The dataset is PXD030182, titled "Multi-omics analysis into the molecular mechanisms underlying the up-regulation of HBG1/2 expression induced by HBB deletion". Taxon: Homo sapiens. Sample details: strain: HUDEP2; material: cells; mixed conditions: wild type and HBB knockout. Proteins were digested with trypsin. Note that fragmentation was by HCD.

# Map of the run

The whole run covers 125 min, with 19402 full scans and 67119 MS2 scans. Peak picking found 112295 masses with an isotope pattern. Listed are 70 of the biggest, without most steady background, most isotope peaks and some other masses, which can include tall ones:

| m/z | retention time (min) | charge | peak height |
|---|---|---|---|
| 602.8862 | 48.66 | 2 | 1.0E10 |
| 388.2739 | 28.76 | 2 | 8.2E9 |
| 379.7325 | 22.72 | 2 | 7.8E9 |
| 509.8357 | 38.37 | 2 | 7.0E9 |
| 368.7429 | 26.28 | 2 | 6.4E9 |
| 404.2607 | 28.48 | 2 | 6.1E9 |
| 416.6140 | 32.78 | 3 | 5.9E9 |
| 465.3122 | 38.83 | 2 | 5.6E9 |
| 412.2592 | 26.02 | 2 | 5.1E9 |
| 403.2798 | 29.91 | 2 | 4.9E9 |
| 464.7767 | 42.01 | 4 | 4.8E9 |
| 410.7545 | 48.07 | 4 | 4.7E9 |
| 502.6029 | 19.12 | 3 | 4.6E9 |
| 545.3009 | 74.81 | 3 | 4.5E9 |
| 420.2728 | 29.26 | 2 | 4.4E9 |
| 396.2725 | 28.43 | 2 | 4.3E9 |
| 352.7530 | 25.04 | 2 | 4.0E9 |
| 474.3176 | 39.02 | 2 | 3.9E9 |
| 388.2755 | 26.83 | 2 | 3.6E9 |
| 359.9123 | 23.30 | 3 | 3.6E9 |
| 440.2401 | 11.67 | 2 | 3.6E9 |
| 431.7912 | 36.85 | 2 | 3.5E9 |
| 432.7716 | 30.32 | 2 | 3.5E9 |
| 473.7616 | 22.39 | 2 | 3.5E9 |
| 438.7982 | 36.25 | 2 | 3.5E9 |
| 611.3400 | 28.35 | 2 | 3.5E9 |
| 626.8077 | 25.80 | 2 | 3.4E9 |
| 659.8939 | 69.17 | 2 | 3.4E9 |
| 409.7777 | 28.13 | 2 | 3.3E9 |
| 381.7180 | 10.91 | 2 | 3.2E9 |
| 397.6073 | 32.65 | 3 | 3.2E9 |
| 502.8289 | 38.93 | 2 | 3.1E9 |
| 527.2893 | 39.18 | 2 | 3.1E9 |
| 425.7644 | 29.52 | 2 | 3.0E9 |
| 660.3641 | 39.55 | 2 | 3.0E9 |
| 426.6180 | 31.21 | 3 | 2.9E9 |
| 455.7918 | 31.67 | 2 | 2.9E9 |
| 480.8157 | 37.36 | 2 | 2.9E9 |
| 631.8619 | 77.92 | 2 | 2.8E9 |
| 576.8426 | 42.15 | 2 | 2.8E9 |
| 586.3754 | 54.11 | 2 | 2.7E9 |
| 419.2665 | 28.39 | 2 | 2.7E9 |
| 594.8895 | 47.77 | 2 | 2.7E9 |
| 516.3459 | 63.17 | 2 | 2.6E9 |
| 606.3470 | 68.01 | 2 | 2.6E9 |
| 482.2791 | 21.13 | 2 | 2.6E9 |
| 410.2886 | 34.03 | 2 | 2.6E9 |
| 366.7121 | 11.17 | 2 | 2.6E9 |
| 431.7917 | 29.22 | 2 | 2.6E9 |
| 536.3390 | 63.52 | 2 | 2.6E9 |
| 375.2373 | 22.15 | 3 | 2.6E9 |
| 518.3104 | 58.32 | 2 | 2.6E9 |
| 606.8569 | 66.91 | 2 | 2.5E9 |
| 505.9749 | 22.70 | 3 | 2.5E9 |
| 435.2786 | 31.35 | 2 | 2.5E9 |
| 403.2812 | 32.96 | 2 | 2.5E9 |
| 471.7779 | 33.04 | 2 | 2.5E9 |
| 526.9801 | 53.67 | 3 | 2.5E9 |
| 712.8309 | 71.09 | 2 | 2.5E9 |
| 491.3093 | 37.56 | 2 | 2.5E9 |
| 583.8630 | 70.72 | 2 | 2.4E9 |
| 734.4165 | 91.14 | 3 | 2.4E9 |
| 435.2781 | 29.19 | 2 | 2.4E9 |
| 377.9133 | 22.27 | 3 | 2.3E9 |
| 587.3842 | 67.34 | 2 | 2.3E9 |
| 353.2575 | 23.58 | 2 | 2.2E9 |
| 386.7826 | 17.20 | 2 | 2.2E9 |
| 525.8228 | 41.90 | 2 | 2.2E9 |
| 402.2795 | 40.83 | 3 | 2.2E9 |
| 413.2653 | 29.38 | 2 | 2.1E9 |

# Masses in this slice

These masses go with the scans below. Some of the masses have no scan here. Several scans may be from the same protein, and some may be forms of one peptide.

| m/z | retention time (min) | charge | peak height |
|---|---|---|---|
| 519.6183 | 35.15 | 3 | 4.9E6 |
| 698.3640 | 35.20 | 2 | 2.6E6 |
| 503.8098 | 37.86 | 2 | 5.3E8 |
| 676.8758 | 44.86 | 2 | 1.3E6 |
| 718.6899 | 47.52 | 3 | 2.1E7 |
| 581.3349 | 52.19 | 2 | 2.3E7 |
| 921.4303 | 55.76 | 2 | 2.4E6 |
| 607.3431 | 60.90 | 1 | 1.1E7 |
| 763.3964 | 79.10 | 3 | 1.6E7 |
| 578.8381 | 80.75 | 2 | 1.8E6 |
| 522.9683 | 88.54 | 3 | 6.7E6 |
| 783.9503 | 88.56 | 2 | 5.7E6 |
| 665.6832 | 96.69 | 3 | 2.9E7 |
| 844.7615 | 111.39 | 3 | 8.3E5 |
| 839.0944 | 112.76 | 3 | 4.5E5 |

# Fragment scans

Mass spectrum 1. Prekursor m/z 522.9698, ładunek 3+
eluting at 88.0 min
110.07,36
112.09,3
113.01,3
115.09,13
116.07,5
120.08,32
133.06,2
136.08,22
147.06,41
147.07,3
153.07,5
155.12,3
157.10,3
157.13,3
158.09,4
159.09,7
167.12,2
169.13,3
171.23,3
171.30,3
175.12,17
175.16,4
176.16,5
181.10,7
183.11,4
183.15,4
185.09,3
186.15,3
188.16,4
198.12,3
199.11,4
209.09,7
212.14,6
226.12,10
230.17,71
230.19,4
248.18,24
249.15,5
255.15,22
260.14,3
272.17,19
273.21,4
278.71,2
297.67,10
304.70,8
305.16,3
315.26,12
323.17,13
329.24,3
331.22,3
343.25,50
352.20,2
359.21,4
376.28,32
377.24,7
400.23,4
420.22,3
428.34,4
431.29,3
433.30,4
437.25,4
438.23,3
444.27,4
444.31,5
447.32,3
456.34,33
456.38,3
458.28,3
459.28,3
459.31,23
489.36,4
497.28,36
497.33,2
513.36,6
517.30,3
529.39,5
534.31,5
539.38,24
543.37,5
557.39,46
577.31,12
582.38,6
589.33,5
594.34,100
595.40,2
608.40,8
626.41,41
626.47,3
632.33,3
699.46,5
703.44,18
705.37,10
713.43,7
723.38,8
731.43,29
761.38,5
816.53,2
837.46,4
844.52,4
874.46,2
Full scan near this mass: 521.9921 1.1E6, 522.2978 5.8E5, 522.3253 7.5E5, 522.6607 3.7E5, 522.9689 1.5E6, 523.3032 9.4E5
Possible sequences:
* [+229.1629]-LLTC[+71.0371]IEPPQPR: 90%
From: Serine/threonine-protein phosphatase 6 regulatory subunit 3 (PPP6R3, Q5H9R7)
Fragment ions: y5 at 594.34, whole tag at 230.17, b1 at 343.25, b3 at 557.39, y4 at 497.28, b2 at 456.34, b4 at 731.43, b3-H2O at 539.38, y2-NH3 at 255.15, y2 at 272.17, a4 at 703.44, y1 at 175.12, int. PPQ at 323.17, y5-NH3 at 577.31, a1 at 315.26, y6-H2O at 705.37, int. PQ at 226.12, y5^2 at 297.67, y6 at 723.38, b4-H2O at 713.43, y4^2 at 249.15, a3 at 529.39, y3 at 400.23, a2 at 428.34, y1-NH3 at 158.09, b5 at 844.52, int. PPQP at 420.22, int. PQ-CO at 198.12, Imm-R-NH3 at 112.09, a5 at 816.53

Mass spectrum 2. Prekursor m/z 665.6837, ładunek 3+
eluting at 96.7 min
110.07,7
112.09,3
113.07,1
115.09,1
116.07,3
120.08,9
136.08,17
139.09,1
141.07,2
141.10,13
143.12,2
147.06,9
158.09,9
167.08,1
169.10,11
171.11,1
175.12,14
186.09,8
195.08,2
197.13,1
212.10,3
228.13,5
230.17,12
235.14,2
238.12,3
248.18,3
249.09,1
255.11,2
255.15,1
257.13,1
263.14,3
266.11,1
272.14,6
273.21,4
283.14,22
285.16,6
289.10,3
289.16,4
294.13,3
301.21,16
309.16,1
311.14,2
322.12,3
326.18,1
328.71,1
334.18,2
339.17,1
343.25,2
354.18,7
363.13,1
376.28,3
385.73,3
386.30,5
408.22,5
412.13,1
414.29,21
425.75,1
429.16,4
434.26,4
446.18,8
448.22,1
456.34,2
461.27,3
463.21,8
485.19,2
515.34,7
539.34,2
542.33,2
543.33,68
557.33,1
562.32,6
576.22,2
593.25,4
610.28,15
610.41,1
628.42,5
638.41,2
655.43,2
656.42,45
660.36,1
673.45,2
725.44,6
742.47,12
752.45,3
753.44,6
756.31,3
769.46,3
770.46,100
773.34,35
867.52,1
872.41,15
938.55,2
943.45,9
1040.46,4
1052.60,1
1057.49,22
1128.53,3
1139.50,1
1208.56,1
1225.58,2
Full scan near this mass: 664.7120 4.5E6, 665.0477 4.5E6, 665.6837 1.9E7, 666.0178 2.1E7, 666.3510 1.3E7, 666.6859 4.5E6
Possible sequences:
* [+229.1629]-AIELNPANAVYFC[+71.0371]NR: 90%
From: Small glutamine-rich tetratricopeptide repeat-containing protein alpha (SGTA, O43765)
Fragment ions: b5 at 770.46, b3 at 543.33, b4 at 656.42, y5 at 773.34, y8 at 1057.49, int. NPA at 283.14, b2 at 414.29, Imm-Y at 136.08, b1 at 301.21, y4 at 610.28, y6 at 872.41, y1 at 175.12, int. PA-CO at 141.10, a5 at 742.47, whole tag at 230.17, int. PA at 169.10, y7 at 943.45, y1-NH3 at 158.09, Imm-F at 120.08, int. AN at 186.09, y3 at 463.21, y3-NH3 at 446.18, a3 at 515.34, int. PANA at 354.18, int. NAV at 285.16, y2-NH3 at 272.14, b5-NH3 at 753.44, a4 at 628.42, int. LN at 228.13, a2 at 386.30, a1 at 273.21, y4-NH3 at 593.25, y8-NH3 at 1040.46, y2 at 289.16, y5-NH3 at 756.31, int. FC[+71.0371] at 322.12, y9 at 1128.53, int. FC[+71.0371]-CO at 294.13, b5-H2O at 752.45, Imm-R-NH3 at 112.09, int. C[+71.0371]N at 289.10, int. VY at 263.14, int. NP at 212.10, int. VY-CO at 235.14, b4-H2O at 638.41, b7 at 938.55, int. AV-CO at 143.12, int. YF at 311.14, y10 at 1225.58, int. AVY at 334.18, int. YFC[+71.0371] at 485.19, int. ANA at 257.13, b6 at 867.52, int. AV at 171.11, int. NAVY at 448.22, y10-NH3 at 1208.56, b8 at 1052.60

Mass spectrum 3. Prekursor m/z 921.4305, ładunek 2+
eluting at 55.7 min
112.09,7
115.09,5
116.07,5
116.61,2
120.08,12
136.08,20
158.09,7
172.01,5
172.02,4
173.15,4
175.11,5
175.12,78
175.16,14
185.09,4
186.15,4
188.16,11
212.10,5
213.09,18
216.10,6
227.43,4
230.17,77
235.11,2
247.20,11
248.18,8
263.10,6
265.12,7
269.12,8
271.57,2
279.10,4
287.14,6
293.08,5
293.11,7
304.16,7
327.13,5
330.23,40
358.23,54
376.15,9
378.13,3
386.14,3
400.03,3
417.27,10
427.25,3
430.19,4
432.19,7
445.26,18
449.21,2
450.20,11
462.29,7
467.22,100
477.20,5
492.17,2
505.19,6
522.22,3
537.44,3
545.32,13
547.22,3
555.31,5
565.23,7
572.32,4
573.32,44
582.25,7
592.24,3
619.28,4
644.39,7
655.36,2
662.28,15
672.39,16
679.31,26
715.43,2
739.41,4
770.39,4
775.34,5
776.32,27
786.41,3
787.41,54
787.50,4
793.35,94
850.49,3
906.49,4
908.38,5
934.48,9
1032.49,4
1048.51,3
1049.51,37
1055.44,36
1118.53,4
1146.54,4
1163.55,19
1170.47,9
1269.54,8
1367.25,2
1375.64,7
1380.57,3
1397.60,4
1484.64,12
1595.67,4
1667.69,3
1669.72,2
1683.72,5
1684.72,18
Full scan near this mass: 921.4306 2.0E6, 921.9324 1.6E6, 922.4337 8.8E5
Possible sequences:
* (+229.16)-QSQVDFDNPDYER: 99%
From: Hypoxia-inducible factor 1-alpha inhibitor (HIF1AN, Q9NWT6)
Fragment ions: y3 at 467.22, y6 at 793.35, y1 at 175.12, whole tag at 230.17, b1 at 358.23, b5 at 787.41, b3 at 573.32, a1 at 330.23, b7 at 1049.51, y8 at 1055.44, y6-NH3 at 776.32, y5 at 679.31, Imm-Y at 136.08, b8 at 1163.55, int. PD at 213.09, b2 at 445.26, b4 at 672.39, y5-NH3 at 662.28, a3 at 545.32, y12 at 1484.64, Imm-F at 120.08, y3-NH3 at 450.20, a2 at 417.27, y9 at 1170.47, int. PDY at 376.15, b6 at 934.48, y10 at 1269.54, a4 at 644.39, y1-NH3 at 158.09, b10 at 1375.64, y2 at 304.16, y4-NH3 at 565.23, Imm-R-NH3 at 112.09, y4 at 582.25, int. YE at 293.11, int. YE-CO at 265.12, int. SQ at 216.10, y2-NH3 at 287.14, int. PDYE at 505.19, int. DF at 263.10, int. NP at 212.10, int. VDFD at 477.20, b3-H2O at 555.31, y7 at 908.38, int. DNP at 327.13, y6-H2O at 775.34, b8-NH3 at 1146.54, int. SQVD at 430.19, a6 at 906.49, b7-NH3 at 1032.49, y11 at 1397.60, b5-NH3 at 770.39, int. PD-CO at 185.09, int. DY at 279.10, int. DFD at 378.13, y11-NH3 at 1380.57, b2-H2O at 427.25, b4-NH3 at 655.36, int. DFDN at 492.17, int. DF-CO at 235.11, y3-H2O at 449.21

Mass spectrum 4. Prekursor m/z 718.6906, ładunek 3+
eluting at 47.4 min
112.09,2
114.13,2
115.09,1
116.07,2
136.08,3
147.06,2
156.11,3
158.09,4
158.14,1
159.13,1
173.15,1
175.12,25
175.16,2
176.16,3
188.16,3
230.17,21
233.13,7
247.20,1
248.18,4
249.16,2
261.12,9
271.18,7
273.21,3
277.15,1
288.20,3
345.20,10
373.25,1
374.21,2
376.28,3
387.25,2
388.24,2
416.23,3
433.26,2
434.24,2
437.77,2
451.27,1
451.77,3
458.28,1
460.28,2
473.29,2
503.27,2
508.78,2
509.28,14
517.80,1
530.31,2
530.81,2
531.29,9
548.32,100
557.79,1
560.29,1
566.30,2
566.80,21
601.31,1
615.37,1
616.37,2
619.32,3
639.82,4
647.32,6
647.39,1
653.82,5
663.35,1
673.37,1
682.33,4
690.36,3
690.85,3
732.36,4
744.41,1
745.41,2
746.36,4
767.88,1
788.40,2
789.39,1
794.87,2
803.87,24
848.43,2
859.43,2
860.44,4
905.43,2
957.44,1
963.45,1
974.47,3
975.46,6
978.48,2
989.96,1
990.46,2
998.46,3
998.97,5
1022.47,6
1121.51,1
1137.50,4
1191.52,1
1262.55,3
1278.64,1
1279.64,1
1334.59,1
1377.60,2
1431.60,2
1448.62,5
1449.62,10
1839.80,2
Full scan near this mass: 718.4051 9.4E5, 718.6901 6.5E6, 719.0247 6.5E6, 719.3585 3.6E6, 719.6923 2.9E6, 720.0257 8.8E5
Possible sequences:
* [+229.1629]-DAK[+229.1629]EDDC[+71.0371]GQDPYIR: 90%
From: Uroporphyrinogen-III synthase (Mgu, P10746)
Fragment ions: y4 at 548.32, y1 at 175.12, b10^2 at 803.87, b6^2 at 566.80, whole tag at 230.17, b5^2 at 509.28, b1 at 345.20, int. PY at 261.12, y4-NH3 at 531.29, y2-NH3 at 271.18, int. PY-CO at 233.13, y8 at 1022.47, b7^2 at 653.82, b9^2 at 746.36, b8^2 at 682.33, y1-NH3 at 158.09, y9 at 1137.50, y2 at 288.20, b2 at 416.23, b4^2 at 451.77, Imm-Y at 136.08, y3-NH3 at 434.24, y13^2 at 905.43, int. PYI at 374.21, b3^2 at 387.25, int. YI-CO at 249.16, a2 at 388.24, b10-H2O^2 at 794.87, y7 at 848.43, Imm-R-NH3 at 112.09, y4-H2O at 530.31, y3 at 451.27, b6-H2O^2 at 557.79, int. AK[+229.1629]ED at 673.37, int. YI at 277.15, y5 at 663.35

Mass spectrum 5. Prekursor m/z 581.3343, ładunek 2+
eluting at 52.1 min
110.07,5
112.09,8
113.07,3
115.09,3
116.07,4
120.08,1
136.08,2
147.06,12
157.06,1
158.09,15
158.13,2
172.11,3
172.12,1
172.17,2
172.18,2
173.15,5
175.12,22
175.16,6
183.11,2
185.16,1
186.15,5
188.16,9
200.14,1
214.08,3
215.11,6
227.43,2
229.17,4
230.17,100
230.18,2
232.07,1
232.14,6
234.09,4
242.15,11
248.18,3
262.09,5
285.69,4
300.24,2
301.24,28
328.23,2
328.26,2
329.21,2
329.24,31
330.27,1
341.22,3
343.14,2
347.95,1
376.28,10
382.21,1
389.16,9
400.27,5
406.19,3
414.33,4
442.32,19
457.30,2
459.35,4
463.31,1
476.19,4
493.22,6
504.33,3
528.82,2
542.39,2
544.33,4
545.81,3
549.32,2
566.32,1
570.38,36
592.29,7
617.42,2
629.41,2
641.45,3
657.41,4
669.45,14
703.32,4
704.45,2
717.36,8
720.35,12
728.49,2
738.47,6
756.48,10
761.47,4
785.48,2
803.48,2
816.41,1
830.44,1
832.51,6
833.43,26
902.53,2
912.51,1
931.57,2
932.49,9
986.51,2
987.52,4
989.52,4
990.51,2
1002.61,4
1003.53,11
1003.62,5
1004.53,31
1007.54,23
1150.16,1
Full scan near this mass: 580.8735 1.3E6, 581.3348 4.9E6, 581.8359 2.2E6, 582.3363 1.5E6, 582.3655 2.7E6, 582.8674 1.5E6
Possible sequences:
* [+229.1629]-VLQVSC[+71.0371]GR: 90%
From: RCC1-like G exchanging factor-like protein (RCC1L, Q96I51)
Fragment ions: whole tag at 230.17, b3 at 570.38, b1 at 329.24, a1 at 301.24, y7 at 833.43, y1 at 175.12, b2 at 442.32, y1-NH3 at 158.09, b4 at 669.45, y6 at 720.35, b5 at 756.48, y3-NH3 at 389.16, Imm-R-NH3 at 112.09, y5 at 592.29, y4 at 493.22, y2-NH3 at 215.11, b5-H2O at 738.47, y2 at 232.14, y6-NH3 at 703.32, y4-NH3 at 476.19, a2 at 414.33, int. LQV at 341.22, a4 at 641.45, y3 at 406.19, a3 at 542.39, a5 at 728.49, b6-H2O at 912.51, y7-NH3 at 816.41
Further peaks fit a co-eluting peptide: (+229.16)-VAGSLQK(+229.16) (2+), giving y1 at 376.28, b2 at 400.27, b3 at 457.30, y2 at 504.33, b4 at 544.33, y3 at 617.42, b5 at 657.41, y4 at 704.45, y5 at 761.47, b6 at 785.48, y6 at 832.51

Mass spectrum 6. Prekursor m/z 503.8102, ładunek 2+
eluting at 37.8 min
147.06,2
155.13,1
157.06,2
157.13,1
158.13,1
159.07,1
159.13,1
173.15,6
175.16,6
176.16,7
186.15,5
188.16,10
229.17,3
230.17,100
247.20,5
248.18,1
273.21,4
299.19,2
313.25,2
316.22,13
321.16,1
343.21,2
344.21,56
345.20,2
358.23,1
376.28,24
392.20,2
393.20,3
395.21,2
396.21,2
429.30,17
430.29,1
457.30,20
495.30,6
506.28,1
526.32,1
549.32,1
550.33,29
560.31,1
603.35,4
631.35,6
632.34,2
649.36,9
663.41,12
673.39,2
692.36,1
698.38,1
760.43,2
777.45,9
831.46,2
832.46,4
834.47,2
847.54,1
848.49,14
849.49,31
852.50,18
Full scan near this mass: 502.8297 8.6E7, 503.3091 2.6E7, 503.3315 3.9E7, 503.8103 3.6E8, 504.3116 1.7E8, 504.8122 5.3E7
Possible sequences: no peptide assigned

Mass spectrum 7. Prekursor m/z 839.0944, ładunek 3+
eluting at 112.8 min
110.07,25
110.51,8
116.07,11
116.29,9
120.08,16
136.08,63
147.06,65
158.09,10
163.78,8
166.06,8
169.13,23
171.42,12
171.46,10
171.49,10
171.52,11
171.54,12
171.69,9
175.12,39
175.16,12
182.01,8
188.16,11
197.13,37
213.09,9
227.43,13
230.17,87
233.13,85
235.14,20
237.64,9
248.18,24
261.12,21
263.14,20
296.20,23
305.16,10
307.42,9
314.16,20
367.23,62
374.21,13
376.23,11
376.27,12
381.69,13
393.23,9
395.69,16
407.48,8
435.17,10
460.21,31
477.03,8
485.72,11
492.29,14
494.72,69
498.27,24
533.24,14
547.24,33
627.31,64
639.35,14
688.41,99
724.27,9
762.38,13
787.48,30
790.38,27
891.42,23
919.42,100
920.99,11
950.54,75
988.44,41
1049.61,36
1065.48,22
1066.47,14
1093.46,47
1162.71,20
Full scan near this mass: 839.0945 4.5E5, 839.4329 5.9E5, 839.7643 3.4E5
Possible sequences:
* [+229.1629]-HMEYEC[+71.0371]PYLVYVPVVAFR: 90%
From: Sphingosine kinase 1 (SPHK1, Q9NYA1)
Fragment ions: b5 at 919.42, y6 at 688.41, whole tag at 230.17, int. PY-CO at 233.13, y8 at 950.54, b3 at 627.31, Imm-Y at 136.08, b1 at 367.23, b6 at 1093.46, y1 at 175.12, int. VP at 197.13, y9 at 1049.61, b6^2 at 547.24, b5^2 at 460.21, y7 at 787.48, b4 at 790.38, Imm-H at 110.07, b2 at 498.27, int. VP-CO at 169.13, int. VPV at 296.20, a5 at 891.42, a6 at 1065.48, int. PY at 261.12, y10 at 1162.71, int. VY at 263.14, int. VY-CO at 235.14, b3^2 at 314.16, Imm-F at 120.08, b4^2 at 395.69, y4 at 492.29, a4 at 762.38, int. PYL at 374.21, int. YLV at 376.23, y2-NH3 at 305.16, int. C[+71.0371]PY at 435.17, y1-NH3 at 158.09, y3 at 393.23

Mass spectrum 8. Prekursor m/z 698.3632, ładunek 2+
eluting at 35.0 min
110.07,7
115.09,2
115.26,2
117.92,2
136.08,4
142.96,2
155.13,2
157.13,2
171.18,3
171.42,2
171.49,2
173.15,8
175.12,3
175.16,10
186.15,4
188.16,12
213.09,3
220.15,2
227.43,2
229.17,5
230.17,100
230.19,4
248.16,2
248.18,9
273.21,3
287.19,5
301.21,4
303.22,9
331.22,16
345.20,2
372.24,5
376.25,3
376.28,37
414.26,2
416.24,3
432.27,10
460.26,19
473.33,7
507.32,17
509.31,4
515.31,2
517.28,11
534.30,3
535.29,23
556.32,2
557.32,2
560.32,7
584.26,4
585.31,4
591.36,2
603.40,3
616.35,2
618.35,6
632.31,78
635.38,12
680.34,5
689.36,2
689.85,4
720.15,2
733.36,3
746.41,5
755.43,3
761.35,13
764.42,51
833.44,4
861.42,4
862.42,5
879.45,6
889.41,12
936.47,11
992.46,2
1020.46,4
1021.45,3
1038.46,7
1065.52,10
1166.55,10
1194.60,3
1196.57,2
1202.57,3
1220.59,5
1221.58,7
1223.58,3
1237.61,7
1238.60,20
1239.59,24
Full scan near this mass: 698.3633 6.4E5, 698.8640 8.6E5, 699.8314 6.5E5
Possible sequences:
* (+229.16)-TEGN(+0.98)EQMK(+229.16): 99%
From: Small glutamine-rich tetratricopeptide repeat-containing protein alpha (SGTA, O43765)
Fragment ions: whole tag at 230.17, b4 at 632.31, y4 at 764.42, y1 at 376.28, b2 at 460.26, y2 at 507.32, b1 at 331.22, b5 at 761.35, y3 at 635.38, b6 at 889.41, y6 at 936.47, b3 at 517.28, a2 at 432.27, y7 at 1065.52, a1 at 303.22, y3-NH3 at 618.35, y5 at 879.45, y4-H2O at 746.41, y5-NH3 at 862.42, a6 at 861.42, precursor-NH3^2 at 689.85, a5 at 733.36, precursor-H2O^2 at 689.36

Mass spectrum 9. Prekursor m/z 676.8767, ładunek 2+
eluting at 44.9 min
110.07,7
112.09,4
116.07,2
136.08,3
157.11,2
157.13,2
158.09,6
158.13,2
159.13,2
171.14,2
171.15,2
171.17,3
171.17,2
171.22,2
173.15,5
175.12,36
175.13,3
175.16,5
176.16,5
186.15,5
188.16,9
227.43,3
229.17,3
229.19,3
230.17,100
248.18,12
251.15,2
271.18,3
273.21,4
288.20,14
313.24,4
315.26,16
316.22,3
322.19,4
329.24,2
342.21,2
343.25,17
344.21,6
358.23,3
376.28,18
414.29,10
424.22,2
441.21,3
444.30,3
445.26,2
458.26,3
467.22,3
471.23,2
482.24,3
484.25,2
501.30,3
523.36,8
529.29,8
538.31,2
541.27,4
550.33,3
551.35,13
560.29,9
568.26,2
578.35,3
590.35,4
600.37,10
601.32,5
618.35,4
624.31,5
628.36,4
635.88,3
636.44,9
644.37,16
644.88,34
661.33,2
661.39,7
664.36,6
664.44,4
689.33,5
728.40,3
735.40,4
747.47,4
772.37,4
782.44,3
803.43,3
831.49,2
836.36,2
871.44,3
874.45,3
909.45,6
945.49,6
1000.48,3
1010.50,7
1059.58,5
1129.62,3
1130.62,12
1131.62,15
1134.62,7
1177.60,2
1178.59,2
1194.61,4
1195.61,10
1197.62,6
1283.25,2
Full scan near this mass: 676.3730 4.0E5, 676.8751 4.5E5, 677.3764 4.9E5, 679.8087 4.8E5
Possible sequences:
* [+229.1629]-ITC[+71.0371]ANC[+71.0371]K[+229.1629]: 90%
From: Zinc finger MYM-type protein 5 (ZMYM5, Q9UJ78)
Fragment ions: whole tag at 230.17, y1 at 376.28, b1 at 343.25, a1 at 315.26, y6 at 1010.50, y3 at 664.36, y5 at 909.45, b3 at 618.35, y4 at 735.40, a3 at 590.35, b2 at 444.30, b5 at 803.43, y2 at 550.33

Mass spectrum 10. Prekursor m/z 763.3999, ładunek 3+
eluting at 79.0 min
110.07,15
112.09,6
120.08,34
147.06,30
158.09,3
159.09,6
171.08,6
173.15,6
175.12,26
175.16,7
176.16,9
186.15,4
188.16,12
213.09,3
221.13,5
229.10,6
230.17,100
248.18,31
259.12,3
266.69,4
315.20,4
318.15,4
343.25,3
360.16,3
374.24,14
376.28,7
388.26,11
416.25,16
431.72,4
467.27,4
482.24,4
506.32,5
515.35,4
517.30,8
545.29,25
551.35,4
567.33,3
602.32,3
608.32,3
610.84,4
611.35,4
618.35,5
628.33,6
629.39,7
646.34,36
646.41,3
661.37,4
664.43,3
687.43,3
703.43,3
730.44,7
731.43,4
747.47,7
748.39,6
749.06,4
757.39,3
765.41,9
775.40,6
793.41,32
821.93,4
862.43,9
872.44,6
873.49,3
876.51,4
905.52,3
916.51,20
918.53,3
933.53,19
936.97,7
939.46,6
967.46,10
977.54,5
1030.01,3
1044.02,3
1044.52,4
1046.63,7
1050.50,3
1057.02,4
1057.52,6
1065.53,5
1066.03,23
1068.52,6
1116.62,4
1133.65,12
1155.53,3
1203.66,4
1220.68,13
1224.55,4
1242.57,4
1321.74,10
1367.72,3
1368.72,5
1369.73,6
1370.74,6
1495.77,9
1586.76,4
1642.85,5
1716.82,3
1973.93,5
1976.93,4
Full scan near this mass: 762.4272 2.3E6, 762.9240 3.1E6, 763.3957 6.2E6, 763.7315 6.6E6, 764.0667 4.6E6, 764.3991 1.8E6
Possible sequences:
* [+229.1629]-WETFC[+71.0371]TSSLGETNK[+229.1629]R: 90%
From: Serine/threonine-protein phosphatase 6 regulatory subunit 3 (PPP6R3, Q5H9R7)
Fragment ions: whole tag at 230.17, b3 at 646.34, Imm-F at 120.08, b4 at 793.41, y1 at 175.12, b2 at 545.29, y6-NH3 at 916.51, y6 at 933.53, b1 at 416.25, y4^2 at 374.24, y9 at 1220.68, y8 at 1133.65, a1 at 388.26, y10 at 1321.74, b5 at 967.46, y11 at 1495.77, a4 at 765.41, a2 at 517.30, y4 at 747.47, y14^2 at 936.97, y4-NH3 at 730.44, y3-NH3 at 629.39, a5 at 939.46, y11^2 at 748.39, b3-H2O at 628.33, y13^2 at 872.44, Imm-W at 159.09, b4-H2O at 775.40, Imm-R-NH3 at 112.09, y12 at 1642.85, a3 at 618.35, b8-H2O at 1224.55, y12^2 at 821.93, y9^2+i at 611.35, y9^2 at 610.84, b8 at 1242.57, y2-NH3 at 515.35, y5 at 876.51, y6^2 at 467.27, y9-NH3 at 1203.66, y8-NH3 at 1116.62, y3-NH3^2 at 315.20, y2^2 at 266.69, y10^2 at 661.37, b7 at 1155.53, y8^2 at 567.33, precursor-H2O^3 at 757.39, y1-NH3 at 158.09, y3 at 646.41, b6-H2O at 1050.50

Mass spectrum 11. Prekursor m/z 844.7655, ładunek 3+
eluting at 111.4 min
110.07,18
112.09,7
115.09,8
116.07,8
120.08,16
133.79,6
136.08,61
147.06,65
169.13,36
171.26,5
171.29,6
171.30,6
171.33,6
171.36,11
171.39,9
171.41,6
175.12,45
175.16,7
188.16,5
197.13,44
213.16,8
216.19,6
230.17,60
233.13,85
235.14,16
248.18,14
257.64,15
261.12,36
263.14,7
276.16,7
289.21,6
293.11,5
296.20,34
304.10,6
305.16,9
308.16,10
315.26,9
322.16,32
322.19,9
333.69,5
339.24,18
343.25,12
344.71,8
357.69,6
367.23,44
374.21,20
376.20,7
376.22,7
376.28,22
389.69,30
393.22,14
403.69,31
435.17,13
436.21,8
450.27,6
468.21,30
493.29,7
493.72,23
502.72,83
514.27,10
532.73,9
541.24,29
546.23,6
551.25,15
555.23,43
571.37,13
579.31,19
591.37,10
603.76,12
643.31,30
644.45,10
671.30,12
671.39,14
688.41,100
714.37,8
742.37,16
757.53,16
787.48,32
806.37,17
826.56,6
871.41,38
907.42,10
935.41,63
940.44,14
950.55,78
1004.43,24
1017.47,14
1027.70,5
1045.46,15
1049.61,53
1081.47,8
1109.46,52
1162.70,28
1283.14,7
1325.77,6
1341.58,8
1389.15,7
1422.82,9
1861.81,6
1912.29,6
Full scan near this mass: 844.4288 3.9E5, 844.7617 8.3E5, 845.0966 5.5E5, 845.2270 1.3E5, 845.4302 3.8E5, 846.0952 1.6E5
Possible sequences:
* [+229.1629]-HM[+15.9949]EYEC[+71.0371]PYLVYVPVVAFR as its M+1 isotope: 90%
From: Sphingosine kinase 1 (SPHK1, Q9NYA1)
Fragment ions: y6 at 688.41, int. PY-CO at 233.13, y8 at 950.55, b5 at 935.41, Imm-Y at 136.08, whole tag at 230.17, y9 at 1049.61, b6 at 1109.46, y1 at 175.12, b1 at 367.23, int. VP at 197.13, b6^2 at 555.23, b5-CH4SO at 871.41, int. VP-CO at 169.13, int. PY at 261.12, int. VPV at 296.20, b3^2 at 322.16, y7 at 787.48, b4^2 at 403.69, b3 at 643.31, b5^2 at 468.21, y10 at 1162.70, int. PYL at 374.21, b3-CH4SO at 579.31, Imm-H at 110.07, a1 at 339.24, b4 at 806.37, int. VY-CO at 235.14, Imm-F at 120.08, b4-CH4SO at 742.37, b6-CH4SO at 1045.46, b2^2 at 257.64, y6-NH3 at 671.39, y3 at 393.22, int. C[+71.0371]PY at 435.17, b7^2 at 603.76, b2 at 514.27, a5 at 907.42, y5 at 591.37, y2 at 322.19, y12 at 1422.82, y2-NH3 at 305.16, y6^2 at 344.71, int. LV at 213.16, y3-NH3 at 376.20, int. YLV at 376.22, Imm-R-NH3 at 112.09, int. VY at 263.14, int. EC[+71.0371] at 304.10, b2-CH4SO at 450.27, y11 at 1325.77, b6-H2O^2 at 546.23, int. EY at 293.11

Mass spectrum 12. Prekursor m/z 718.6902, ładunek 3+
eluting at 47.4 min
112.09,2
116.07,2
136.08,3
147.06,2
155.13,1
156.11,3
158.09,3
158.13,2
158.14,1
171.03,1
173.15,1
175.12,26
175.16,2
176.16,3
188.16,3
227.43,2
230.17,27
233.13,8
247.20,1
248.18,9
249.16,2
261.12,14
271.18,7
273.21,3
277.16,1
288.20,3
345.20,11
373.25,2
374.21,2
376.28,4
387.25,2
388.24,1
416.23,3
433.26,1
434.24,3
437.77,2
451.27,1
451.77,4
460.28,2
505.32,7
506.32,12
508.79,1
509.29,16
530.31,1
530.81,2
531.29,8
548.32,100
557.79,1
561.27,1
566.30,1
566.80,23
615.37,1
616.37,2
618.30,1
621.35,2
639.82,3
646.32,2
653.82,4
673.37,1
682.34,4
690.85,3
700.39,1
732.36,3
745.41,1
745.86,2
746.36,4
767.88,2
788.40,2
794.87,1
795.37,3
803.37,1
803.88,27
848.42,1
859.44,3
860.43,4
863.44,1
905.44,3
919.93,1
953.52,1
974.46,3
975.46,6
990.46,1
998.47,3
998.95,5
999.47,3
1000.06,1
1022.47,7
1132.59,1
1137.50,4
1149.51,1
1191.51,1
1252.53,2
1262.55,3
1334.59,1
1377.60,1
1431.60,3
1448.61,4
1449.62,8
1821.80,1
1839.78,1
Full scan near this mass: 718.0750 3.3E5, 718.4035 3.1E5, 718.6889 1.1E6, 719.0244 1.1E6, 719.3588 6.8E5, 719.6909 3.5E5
The same precursor as scan 4 and at about the same time. Shared peaks include that scan's y1, y2, y3, y4, y7, y8, y9 and y13^2.
Possible sequences:
* [+229.1629]-DAK[+229.1629]EDDC[+71.0371]GQDPYIR: 90%
From: Uroporphyrinogen-III synthase (Mgu, P10746)
Fragment ions: y4 at 548.32, b10^2 at 803.88, whole tag at 230.17, y1 at 175.12, b6^2 at 566.80, b5^2 at 509.29, int. PY at 261.12, b1 at 345.20, int. PY-CO at 233.13, y4-NH3 at 531.29, y8 at 1022.47, y2-NH3 at 271.18, b7^2 at 653.82, b9^2 at 746.36, y9 at 1137.50, b4^2 at 451.77, b8^2 at 682.34, y1-NH3 at 158.09, b10-NH3^2 at 795.37, Imm-Y at 136.08, b2 at 416.23, y2 at 288.20, y13^2 at 905.44, y3-NH3 at 434.24, int. YI-CO at 249.16, Imm-R-NH3 at 112.09, b3^2 at 387.25, int. PYI at 374.21, y5-NH3 at 646.32, y10 at 1252.53, y3 at 451.27, int. AK[+229.1629]ED at 673.37, b6-H2O^2 at 557.79, a2 at 388.24, y7 at 848.42, y4-H2O at 530.31, int. YI at 277.16, b10-H2O^2 at 794.87, b6 at 1132.59

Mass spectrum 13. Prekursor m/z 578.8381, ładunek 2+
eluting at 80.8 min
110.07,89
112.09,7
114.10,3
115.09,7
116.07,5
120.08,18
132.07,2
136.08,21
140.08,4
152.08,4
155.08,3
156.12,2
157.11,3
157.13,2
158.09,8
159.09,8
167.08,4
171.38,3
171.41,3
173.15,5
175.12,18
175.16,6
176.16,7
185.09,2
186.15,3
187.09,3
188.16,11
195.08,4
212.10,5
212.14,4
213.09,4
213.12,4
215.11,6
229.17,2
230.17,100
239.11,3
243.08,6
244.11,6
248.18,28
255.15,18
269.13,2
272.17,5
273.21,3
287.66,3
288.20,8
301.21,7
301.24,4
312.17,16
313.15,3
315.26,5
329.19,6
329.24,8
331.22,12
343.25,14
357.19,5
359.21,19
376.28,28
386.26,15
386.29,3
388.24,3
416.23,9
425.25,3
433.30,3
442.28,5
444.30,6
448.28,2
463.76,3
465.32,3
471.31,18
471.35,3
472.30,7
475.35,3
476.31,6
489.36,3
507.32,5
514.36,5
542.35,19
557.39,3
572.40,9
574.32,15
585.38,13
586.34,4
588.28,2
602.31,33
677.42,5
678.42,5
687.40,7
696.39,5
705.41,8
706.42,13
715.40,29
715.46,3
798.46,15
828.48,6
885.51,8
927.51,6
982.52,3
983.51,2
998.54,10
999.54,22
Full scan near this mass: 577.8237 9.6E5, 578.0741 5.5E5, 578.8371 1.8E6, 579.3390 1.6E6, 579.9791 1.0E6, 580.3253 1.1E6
Possible sequences:
* (+229.16)-EGWLLGPR: 99%
From: Kelch-like protein 42 (KLHL42, Q9P2K6)
Fragment ions: whole tag at 230.17, b3 at 602.31, b4 at 715.40, b1 at 359.21, y1 at 175.12, y2-NH3 at 255.15, y3-NH3 at 312.17, y7 at 798.46, a3 at 574.32, a1 at 331.22, b2 at 416.23, y1-NH3 at 158.09, Imm-W at 159.09, b6 at 885.51, a4 at 687.40, Imm-R-NH3 at 112.09, b5 at 828.48, y3 at 329.19, y4 at 442.28, int. GWL at 357.19, y2 at 272.17, y4-NH3 at 425.25, y1-H2O at 157.11, a2 at 388.24

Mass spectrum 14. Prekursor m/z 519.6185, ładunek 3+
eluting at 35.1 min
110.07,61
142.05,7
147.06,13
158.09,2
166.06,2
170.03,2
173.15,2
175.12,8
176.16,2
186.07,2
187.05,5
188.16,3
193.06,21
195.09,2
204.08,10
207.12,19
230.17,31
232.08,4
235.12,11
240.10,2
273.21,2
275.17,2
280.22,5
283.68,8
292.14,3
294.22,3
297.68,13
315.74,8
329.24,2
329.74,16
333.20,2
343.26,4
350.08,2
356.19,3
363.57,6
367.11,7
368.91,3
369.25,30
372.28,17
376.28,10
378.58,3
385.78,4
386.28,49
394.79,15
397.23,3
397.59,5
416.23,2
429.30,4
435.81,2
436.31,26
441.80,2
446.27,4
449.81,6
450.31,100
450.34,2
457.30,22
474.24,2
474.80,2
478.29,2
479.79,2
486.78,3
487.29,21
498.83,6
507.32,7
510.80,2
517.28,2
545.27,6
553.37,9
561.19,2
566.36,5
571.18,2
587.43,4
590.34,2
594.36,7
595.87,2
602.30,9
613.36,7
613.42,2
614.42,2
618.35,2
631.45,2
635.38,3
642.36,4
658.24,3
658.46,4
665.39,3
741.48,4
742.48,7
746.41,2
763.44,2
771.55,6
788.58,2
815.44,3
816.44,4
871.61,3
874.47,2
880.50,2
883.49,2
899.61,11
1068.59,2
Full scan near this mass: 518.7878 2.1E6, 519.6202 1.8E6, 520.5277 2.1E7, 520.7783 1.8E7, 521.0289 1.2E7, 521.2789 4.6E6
Possible sequences:
* [+229.1629]-K[+229.1629]ALQPHGC[+71.0371]C[+71.0371]: 90%
From: Uroporphyrinogen-III synthase (Mgu, P10746)
Fragment ions: b4^2 at 450.31, Imm-H at 110.07, b3^2 at 386.28, whole tag at 230.17, y1 at 193.06, b2^2 at 329.74, b4 at 899.61, y2 at 367.11, b3 at 771.55, b5^2 at 498.83, b2 at 658.46, b1 at 587.43, y5 at 658.24, int. PHG at 292.14, a4 at 871.61, b1^2 at 294.22, b4-NH3^2 at 441.80, y4 at 561.19, b7^2 at 595.87
Further peaks fit a co-eluting peptide: (+229.16)-LNHAQQQMK(+229.16) (3+), giving y1 at 376.28, b2 at 457.30, y2 at 507.32, b3 at 594.36, y3 at 635.38, b4 at 665.39, y4 at 763.44

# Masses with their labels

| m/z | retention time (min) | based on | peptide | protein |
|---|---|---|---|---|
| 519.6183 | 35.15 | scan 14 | [+229.1629]-K[+229.1629]ALQPHGC[+71.0371]C[+71.0371] | Mgu |
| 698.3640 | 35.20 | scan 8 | (+229.16)-TEGN(+0.98)EQMK(+229.16) | SGTA |
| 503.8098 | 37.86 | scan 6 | not assigned | - |
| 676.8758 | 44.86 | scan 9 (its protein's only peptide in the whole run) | [+229.1629]-ITC[+71.0371]ANC[+71.0371]K[+229.1629] | ZMYM5 (rests on one peptide) |
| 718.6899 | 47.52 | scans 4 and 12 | [+229.1629]-DAK[+229.1629]EDDC[+71.0371]GQDPYIR | Mgu |
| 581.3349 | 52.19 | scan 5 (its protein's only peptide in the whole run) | [+229.1629]-VLQVSC[+71.0371]GR | RCC1L (rests on one peptide) |
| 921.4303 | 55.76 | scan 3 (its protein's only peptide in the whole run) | (+229.16)-QSQVDFDNPDYER | HIF1AN (rests on one peptide) |
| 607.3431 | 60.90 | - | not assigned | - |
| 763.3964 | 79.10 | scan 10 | [+229.1629]-WETFC[+71.0371]TSSLGETNK[+229.1629]R | PPP6R3 |
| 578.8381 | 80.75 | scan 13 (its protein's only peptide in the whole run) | (+229.16)-EGWLLGPR | KLHL42 (rests on one peptide) |
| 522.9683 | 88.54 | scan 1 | [+229.1629]-LLTC[+71.0371]IEPPQPR | PPP6R3 |
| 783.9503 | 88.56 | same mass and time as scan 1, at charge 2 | [+229.1629]-LLTC[+71.0371]IEPPQPR | PPP6R3 |
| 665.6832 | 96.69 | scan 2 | [+229.1629]-AIELNPANAVYFC[+71.0371]NR | SGTA |
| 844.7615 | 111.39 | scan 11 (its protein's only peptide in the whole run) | [+229.1629]-HM[+15.9949]EYEC[+71.0371]PYLVYVPVVAFR as its M+1 isotope | SPHK1 (rests on one peptide) |
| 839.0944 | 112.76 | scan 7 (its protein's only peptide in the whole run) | [+229.1629]-HMEYEC[+71.0371]PYLVYVPVVAFR | SPHK1 (rests on one peptide) |

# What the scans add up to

- Scans 1 and 10: 2 peptides of Serine/threonine-protein phosphatase 6 regulatory subunit 3 (PPP6R3, Q5H9R7). These scans cover residues 169-179 and 496-510 of its 873 residues.
- Scans 2 and 8: 2 peptides of Small glutamine-rich tetratricopeptide repeat-containing protein alpha (SGTA, O43765). These scans cover residues 96-103 and 117-131 of its 313 residues.
- Scans 4, 12 and 14: 2 peptides of Uroporphyrinogen-III synthase (Mgu, P10746). These scans cover residues 8-21 and 257-265 of its 265 residues.